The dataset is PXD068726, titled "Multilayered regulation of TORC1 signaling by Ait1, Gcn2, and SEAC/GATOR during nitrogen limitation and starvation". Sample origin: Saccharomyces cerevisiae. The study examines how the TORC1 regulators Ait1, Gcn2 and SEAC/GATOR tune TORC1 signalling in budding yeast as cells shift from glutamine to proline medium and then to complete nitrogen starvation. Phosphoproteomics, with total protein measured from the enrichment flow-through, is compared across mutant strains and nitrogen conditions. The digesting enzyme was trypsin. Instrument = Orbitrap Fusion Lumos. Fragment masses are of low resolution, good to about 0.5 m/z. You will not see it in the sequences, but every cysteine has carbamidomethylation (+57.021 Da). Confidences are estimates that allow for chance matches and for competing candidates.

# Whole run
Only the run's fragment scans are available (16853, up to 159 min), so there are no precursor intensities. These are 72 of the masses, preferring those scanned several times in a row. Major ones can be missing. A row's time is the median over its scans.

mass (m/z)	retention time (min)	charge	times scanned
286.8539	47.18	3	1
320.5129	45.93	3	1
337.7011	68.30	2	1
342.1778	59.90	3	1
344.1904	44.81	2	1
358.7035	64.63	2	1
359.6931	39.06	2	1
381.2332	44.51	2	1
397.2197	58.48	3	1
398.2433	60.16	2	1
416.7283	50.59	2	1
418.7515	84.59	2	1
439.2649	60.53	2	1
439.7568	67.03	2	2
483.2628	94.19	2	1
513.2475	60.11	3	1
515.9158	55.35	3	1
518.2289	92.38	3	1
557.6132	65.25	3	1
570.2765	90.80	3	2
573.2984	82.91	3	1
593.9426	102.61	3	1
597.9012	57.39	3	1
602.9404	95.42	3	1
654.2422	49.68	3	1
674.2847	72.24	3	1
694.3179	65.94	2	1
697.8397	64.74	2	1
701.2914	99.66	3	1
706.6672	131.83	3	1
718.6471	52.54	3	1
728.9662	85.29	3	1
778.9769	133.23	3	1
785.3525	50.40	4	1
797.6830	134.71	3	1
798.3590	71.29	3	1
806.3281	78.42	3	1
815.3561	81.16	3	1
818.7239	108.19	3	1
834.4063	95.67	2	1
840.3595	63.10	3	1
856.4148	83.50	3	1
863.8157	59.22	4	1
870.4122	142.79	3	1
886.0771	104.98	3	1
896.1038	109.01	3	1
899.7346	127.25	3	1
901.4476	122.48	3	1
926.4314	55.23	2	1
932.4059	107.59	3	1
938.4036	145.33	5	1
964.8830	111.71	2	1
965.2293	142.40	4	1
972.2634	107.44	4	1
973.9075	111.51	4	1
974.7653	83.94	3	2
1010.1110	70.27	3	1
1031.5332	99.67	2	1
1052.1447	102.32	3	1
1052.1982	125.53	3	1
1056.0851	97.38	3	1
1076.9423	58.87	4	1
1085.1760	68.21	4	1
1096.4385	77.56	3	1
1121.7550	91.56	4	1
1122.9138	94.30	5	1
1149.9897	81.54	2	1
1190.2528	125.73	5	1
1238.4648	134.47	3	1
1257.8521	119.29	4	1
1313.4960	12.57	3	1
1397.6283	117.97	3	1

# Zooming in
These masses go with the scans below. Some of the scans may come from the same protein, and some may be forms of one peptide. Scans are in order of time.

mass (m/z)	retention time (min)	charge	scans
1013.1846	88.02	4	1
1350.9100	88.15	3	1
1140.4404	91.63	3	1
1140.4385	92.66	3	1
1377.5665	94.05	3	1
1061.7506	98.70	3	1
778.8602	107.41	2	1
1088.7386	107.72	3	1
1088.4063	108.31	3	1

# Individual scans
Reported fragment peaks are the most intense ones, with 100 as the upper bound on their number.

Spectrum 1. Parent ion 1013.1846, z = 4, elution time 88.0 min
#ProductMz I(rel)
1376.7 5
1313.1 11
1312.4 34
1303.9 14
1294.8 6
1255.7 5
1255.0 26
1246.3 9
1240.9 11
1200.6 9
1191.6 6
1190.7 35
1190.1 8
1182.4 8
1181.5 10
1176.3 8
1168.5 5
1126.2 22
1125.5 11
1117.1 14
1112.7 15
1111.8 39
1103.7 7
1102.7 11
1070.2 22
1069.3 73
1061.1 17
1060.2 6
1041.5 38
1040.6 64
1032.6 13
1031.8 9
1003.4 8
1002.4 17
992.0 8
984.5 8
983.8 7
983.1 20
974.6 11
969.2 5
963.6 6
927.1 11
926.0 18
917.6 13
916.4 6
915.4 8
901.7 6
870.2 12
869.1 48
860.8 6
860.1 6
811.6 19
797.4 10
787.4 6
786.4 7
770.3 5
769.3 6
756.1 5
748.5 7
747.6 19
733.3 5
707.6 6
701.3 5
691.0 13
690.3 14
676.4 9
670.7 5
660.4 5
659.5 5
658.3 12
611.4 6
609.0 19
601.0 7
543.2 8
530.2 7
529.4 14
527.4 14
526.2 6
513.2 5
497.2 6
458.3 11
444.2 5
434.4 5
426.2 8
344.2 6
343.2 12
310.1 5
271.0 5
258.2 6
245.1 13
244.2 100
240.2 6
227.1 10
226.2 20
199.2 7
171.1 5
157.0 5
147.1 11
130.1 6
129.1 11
Ion assignments: 147.1 is y1, 244.2 is y2, 343.2 is y3, 458.3 is y4, 529.4 is y5, 658.3 is y6, 786.4 is y7, 915.4 is y8, 1002.4 is y9, 271.0 is b2, 497.2 is b4, 434.4 is b7^2, 527.4 is b9^2, 609.0 is b10^2, 747.6 is b12^2, 811.6 is b13^2, 869.1 is b14^2, 926.0 is b15^2, 983.1 is b16^2, 1040.6 is b17^2, 1069.3 is b18^2, 1125.5 is b19^2, 1190.1 is b20^2, 1312.4 is b22^2, 1376.7 is b23^2, 226.2 is y2-H2O, 769.3 is y7-NH3, 1200.6 is y11-H3PO4, 601.0 is y11-H3PO4^2, 129.1 is a1 or y1-H2O, 659.5 is y6 isotope, 916.4 is y8 isotope, 1003.4 is y9 isotope
Top hit: RNPELTRGEYYNQDNNDGLEEDES[Phospho]ESEQEADVPK (confidence 0.90) / RNPELTRGEYYNQDNNDGLEEDESES[Phospho]EQEADVPK (confidence 0.10)
Protein: FK506-binding protein 4 (FPR4, Q06205)

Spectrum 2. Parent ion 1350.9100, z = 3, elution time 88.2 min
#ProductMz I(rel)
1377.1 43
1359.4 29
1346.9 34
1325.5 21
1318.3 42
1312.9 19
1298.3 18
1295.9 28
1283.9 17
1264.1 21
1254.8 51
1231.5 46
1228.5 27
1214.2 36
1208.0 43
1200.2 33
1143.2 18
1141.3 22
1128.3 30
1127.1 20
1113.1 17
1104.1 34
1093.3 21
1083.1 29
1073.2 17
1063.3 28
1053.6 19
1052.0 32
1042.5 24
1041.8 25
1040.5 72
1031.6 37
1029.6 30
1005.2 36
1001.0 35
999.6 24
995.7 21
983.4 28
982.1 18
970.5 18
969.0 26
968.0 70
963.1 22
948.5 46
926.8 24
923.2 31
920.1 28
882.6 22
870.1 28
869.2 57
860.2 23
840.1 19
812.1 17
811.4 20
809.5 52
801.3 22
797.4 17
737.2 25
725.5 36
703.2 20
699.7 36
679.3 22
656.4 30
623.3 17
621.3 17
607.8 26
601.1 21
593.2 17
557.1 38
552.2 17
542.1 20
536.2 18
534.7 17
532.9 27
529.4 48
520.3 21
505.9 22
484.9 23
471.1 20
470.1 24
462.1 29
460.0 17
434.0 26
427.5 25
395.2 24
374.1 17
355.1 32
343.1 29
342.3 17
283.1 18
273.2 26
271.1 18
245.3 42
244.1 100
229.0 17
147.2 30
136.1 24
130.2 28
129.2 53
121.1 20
Ion assignments: 147.2 is y1, 244.1 is y2, 343.1 is y3, 529.4 is y5, 1298.3 is y11, 271.1 is b2, 1053.6 is b9, 811.4 is b13^2, 1040.5 is b17^2, 1254.8 is b21^2, 1377.1 is b23^2, 593.2 is b5-NH3, 1031.6 is b17-H2O^2, 129.2 is a1 or y1-H2O, 1318.3 is prec-H3PO4^3, 136.1 is immonium Y
Top hit: RNPELTRGEYYNQDNNDGLEEDESES[Phospho]EQEADVPK as its M+1 isotope (confidence 0.55) / RNPELTRGEYYNQDNNDGLEEDES[Phospho]ESEQEADVPK as its M+1 isotope (confidence 0.20) / something unlisted (confidence 0.25)
Protein: FK506-binding protein 4 (FPR4, Q06205), if the peptide is right

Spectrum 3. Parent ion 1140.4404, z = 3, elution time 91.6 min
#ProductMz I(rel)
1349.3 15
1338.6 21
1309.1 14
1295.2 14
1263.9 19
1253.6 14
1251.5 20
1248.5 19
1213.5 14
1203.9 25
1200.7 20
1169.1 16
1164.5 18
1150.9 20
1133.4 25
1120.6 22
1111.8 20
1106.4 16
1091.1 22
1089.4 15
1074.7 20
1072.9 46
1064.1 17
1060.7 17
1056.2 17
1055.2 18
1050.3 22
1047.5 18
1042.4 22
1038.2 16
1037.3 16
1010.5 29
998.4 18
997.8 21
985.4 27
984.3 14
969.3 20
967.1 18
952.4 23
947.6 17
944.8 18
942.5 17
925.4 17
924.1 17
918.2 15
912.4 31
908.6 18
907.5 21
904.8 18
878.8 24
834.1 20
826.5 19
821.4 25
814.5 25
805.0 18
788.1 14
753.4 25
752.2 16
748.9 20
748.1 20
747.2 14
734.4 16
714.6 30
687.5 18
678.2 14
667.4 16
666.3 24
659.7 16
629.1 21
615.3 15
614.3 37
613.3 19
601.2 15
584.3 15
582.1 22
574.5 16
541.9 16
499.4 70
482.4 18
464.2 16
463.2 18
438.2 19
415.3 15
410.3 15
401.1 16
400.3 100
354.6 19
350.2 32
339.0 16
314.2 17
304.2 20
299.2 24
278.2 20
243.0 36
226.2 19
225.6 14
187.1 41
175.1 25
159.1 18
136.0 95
Ion assignments: 175.1 is y1, 400.3 is y3, 499.4 is y4, 614.3 is y5, 814.5 is y7, 942.5 is y8, 187.1 is b2, 350.2 is b3, 1213.5 is b10, 821.4 is b14^2, 482.4 is y4-NH3, 1042.4 is b18-H3PO4^2, 159.1 is a2, 136.0 is immonium Y, 615.3 is y5 isotope
Top hit: GEYYNQDNNDGLEEDES[Phospho]ES[Phospho]EQEADVPKR (confidence 0.80) / something unlisted (confidence 0.20)
Protein: FK506-binding protein 4 (FPR4, Q06205), if the peptide is right

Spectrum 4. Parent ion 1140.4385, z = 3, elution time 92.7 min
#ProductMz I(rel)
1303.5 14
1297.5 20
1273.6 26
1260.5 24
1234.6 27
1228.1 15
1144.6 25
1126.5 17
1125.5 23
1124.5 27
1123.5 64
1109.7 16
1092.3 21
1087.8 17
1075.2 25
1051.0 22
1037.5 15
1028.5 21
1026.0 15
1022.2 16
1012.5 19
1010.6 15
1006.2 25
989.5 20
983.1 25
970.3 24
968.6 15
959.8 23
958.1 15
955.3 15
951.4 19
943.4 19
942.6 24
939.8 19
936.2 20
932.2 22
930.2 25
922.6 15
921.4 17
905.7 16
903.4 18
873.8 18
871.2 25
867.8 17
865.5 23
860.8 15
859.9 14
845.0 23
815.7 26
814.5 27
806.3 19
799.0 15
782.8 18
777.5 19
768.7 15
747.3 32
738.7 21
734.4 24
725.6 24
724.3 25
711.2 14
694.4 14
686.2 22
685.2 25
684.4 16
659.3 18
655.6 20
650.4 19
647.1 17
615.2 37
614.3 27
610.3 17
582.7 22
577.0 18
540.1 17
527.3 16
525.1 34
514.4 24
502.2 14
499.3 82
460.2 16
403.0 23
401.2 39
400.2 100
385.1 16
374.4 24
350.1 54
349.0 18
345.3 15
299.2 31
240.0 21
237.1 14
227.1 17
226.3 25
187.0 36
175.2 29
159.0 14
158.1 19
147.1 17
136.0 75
Ion assignments: 175.2 is y1, 400.2 is y3, 499.3 is y4, 614.3 is y5, 814.5 is y7, 942.6 is y8, 187.0 is b2, 350.1 is b3, 1303.5 is b21^2, 136.0 is immonium Y
Top hit: GEYYNQDNNDGLEEDES[Phospho]ES[Phospho]EQEADVPKR (confidence 0.70) / GEYY[Phospho]NQDNNDGLEEDESES[Phospho]EQEADVPKR (confidence 0.10) / GEYY[Phospho]NQDNNDGLEEDES[Phospho]ESEQEADVPKR (confidence 0.05) / something unlisted (confidence 0.15)
Protein: FK506-binding protein 4 (FPR4, Q06205)

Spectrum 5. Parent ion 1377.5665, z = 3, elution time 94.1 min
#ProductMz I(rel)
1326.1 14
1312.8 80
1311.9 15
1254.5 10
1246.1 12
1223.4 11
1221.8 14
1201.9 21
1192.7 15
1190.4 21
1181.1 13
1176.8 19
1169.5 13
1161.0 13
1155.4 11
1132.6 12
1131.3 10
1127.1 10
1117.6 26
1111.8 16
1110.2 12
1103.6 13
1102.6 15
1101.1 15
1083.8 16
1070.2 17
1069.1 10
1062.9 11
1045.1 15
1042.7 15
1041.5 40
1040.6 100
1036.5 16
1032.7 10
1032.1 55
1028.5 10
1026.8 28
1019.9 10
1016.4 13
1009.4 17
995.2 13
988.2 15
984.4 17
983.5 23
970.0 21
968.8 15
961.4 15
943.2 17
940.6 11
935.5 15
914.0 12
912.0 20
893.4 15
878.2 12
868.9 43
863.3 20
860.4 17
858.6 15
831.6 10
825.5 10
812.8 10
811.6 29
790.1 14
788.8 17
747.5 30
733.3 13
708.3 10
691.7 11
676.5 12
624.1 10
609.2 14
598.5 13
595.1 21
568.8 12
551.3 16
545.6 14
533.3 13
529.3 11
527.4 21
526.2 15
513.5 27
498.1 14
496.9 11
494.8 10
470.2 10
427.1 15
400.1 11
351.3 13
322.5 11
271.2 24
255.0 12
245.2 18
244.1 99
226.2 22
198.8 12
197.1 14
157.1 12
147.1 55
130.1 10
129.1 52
Ion assignments: 147.1 is y1, 244.1 is y2, 529.3 is y5, 271.2 is b2, 527.4 is b9^2, 747.5 is b12^2, 868.9 is b14^2, 1040.6 is b17^2, 1069.1 is b18^2, 1036.5 is b9-NH3, 129.1 is a1 or y1-H2O
Top hit: RNPELTRGEYYNQDNNDGLEEDES[Phospho]ES[Phospho]EQEADVPK as its M+1 isotope (confidence 0.95)
Protein: FK506-binding protein 4 (FPR4, Q06205)

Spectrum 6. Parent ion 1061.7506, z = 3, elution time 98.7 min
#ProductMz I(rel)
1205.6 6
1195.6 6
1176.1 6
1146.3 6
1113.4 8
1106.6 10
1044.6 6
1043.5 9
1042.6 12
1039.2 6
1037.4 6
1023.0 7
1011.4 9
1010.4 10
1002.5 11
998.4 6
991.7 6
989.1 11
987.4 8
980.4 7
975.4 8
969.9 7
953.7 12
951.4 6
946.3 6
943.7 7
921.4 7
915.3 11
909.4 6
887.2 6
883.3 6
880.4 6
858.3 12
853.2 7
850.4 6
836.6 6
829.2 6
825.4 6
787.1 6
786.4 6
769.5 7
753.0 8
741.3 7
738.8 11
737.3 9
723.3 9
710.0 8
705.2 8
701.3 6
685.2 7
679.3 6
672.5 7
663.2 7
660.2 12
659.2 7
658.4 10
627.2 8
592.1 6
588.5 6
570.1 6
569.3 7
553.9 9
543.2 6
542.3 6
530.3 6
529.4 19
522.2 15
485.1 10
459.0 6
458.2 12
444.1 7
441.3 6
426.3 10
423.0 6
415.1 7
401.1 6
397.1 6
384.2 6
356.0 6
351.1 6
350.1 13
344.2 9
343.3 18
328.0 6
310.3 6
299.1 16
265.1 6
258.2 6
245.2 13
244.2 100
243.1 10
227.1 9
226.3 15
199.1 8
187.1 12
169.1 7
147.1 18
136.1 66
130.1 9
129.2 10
Compared with scan 1, the neutral mass is about 866.48 Da lighter. The peaks in common include that scan's y1, y2, y3, y5, y6, y7 and y9.
Ion assignments: 147.1 is y1, 244.2 is y2, 343.3 is y3, 529.4 is y5, 265.1 is y5^2, 658.4 is y6, 786.4 is y7, 1002.5 is y9, 187.1 is b2, 350.1 is b3, 627.2 is b5, 441.3 is y4-NH3, 1113.4 is y10-H2O, 169.1 is b2-H2O, 737.3 is b6-H2O, 1042.6 is b18-H3PO4^2, 458.2 is y4 or y8^2, 136.1 is immonium Y, 530.3 is y5 isotope
Top hit: GEYYNQDNNDGLEEDES[Phospho]ESEQEADVPK (confidence 0.85) / GEYYNQDNNDGLEEDESES[Phospho]EQEADVPK (confidence 0.15)
Protein: FK506-binding protein 4 (FPR4, Q06205)

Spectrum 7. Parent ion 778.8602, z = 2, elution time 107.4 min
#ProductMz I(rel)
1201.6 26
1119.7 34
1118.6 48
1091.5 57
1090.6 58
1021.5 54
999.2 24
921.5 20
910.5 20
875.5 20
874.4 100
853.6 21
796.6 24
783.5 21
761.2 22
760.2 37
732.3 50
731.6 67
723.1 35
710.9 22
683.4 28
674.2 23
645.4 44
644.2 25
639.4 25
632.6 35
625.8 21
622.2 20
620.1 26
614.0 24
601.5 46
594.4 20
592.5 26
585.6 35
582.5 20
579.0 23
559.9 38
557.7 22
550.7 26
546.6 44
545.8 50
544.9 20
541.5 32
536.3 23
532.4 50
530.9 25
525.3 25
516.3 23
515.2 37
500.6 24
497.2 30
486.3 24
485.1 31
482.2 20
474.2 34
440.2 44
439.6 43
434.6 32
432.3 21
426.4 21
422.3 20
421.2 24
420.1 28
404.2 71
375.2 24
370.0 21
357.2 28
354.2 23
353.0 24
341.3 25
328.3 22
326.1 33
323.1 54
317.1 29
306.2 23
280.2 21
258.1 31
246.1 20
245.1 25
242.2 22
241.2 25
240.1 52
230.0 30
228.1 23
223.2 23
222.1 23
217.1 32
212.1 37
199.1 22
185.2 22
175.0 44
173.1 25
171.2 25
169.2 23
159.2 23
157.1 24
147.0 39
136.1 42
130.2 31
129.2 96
Ion assignments: 147.0 is y1, 317.1 is y3, 404.2 is y4, 532.4 is y5, 645.4 is y6, 760.2 is y7, 874.4 is y8, 1021.5 is y9, 1118.6 is y10, 559.9 is y10^2, 258.1 is b2, 536.3 is b4, 683.4 is b5, 129.2 is y1-H2O, 228.1 is y2-H2O, 1201.6 is y11-H3PO4, 601.5 is y11-H3PO4^2, 240.1 is b2-H2O, 341.3 is b3-H3PO4, 230.0 is a2, 761.2 is y7 isotope, 875.5 is y8 isotope, 1119.7 is y10 isotope
Top hit: EQT[Phospho]PFNDIQSAVK (confidence 0.99)
Protein: Sterol uptake control protein 2 (UPC2, Q12151)

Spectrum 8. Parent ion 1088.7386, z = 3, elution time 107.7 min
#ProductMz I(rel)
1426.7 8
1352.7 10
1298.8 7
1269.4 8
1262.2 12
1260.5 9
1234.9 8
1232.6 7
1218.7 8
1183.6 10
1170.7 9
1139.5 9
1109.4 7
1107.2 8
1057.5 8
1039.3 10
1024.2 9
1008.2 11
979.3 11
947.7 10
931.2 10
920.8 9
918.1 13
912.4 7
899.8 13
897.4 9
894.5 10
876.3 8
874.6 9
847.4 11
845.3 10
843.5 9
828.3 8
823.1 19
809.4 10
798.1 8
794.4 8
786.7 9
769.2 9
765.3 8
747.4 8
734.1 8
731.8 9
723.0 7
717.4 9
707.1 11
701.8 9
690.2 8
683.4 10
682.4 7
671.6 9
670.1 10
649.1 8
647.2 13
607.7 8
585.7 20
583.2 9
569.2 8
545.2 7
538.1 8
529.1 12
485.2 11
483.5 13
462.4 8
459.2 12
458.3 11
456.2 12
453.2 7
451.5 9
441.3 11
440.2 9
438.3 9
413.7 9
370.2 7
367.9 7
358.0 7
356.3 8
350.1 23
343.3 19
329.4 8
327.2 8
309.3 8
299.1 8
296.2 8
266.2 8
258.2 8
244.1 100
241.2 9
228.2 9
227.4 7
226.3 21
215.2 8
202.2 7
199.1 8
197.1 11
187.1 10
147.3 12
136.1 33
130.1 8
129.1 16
Ion assignments: 147.3 is y1, 244.1 is y2, 343.3 is y3, 458.3 is y4, 529.1 is y5, 187.1 is b2, 350.1 is b3, 707.1 is b5, 129.1 is y1-H2O, 440.2 is y4-H2O, 441.3 is y4-NH3, 897.4 is y8-H2O, 723.0 is y13-H3PO4^2, 690.2 is b5-NH3, 136.1 is immonium Y
Top hit: GEYY[Phospho]NQDNNDGLEEDES[Phospho]ESEQEADVPK as its M+1 isotope (confidence 0.45) / GEYY[Phospho]NQDNNDGLEEDESES[Phospho]EQEADVPK as its M+1 isotope (confidence 0.30) / GEY[Phospho]YNQDNNDGLEEDES[Phospho]ESEQEADVPK as its M+1 isotope (confidence 0.05) / something unlisted (confidence 0.20)
Protein: FK506-binding protein 4 (FPR4, Q06205)

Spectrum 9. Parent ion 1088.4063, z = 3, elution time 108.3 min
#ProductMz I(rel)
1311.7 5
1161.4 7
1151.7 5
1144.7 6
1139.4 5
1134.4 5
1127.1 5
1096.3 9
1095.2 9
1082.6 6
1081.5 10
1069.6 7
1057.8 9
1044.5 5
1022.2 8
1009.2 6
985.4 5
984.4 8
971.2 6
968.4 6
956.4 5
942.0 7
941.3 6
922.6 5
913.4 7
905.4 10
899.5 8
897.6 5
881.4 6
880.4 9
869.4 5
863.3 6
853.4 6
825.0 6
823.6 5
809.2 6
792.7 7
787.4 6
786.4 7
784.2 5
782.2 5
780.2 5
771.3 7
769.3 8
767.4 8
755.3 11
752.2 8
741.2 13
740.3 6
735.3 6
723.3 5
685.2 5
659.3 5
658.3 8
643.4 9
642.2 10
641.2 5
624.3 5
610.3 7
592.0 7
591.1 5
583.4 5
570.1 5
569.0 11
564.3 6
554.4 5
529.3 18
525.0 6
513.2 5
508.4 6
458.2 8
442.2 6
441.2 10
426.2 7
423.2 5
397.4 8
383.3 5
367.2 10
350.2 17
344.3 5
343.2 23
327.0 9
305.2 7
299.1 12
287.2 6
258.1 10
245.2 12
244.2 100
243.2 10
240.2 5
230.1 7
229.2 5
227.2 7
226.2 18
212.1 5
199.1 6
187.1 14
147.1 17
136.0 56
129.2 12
Relative to scan 6, this peptide measures about 79.97 Da heavier. Shared peaks include that scan's b2, b3, y1, y2, y3, y5, y6 and y7.
Ion assignments: 147.1 is y1, 244.2 is y2, 343.2 is y3, 458.2 is y4, 529.3 is y5, 658.3 is y6, 786.4 is y7, 187.1 is b2, 350.2 is b3, 513.2 is b4, 755.3 is b6, 984.4 is b8, 129.2 is y1-H2O, 226.2 is y2-H2O, 441.2 is y4-NH3, 610.3 is b5-NH3, 1081.5 is b9-NH3, 136.0 is immonium Y, 985.4 is b8 isotope, 1082.6 is b9-NH3 isotope
Top hit: GEYYNQDNNDGLEEDES[Phospho]ES[Phospho]EQEADVPK (confidence 0.98)
Protein: FK506-binding protein 4 (FPR4, Q06205)

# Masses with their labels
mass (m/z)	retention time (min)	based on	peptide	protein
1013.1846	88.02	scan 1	RNPELTRGEYYNQDNNDGLEEDES[Phospho]ESEQEADVPK (site uncertain)	FPR4
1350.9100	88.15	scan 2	RNPELTRGEYYNQDNNDGLEEDESES[Phospho]EQEADVPK as its M+1 isotope (uncertain)	FPR4, if the peptide is right
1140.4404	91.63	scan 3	GEYYNQDNNDGLEEDES[Phospho]ES[Phospho]EQEADVPKR (uncertain)	FPR4, if the peptide is right
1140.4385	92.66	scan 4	GEYYNQDNNDGLEEDES[Phospho]ES[Phospho]EQEADVPKR (site uncertain)	FPR4
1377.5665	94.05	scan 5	RNPELTRGEYYNQDNNDGLEEDES[Phospho]ES[Phospho]EQEADVPK as its M+1 isotope	FPR4
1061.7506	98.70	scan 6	GEYYNQDNNDGLEEDES[Phospho]ESEQEADVPK (site uncertain)	FPR4
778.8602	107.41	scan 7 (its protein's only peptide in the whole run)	EQT[Phospho]PFNDIQSAVK	UPC2 (rests on one peptide)
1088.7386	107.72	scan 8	GEYY[Phospho]NQDNNDGLEEDES[Phospho]ESEQEADVPK as its M+1 isotope (site uncertain)	FPR4
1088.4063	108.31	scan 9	GEYYNQDNNDGLEEDES[Phospho]ES[Phospho]EQEADVPK	FPR4

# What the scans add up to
- Scans 1, 4, 5, 6, 8 and 9: 3 peptides of FK506-binding protein 4 (FPR4, Q06205). These scans cover residues 57-91 of its 392 residues. Scans 2 and 3 may belong here too.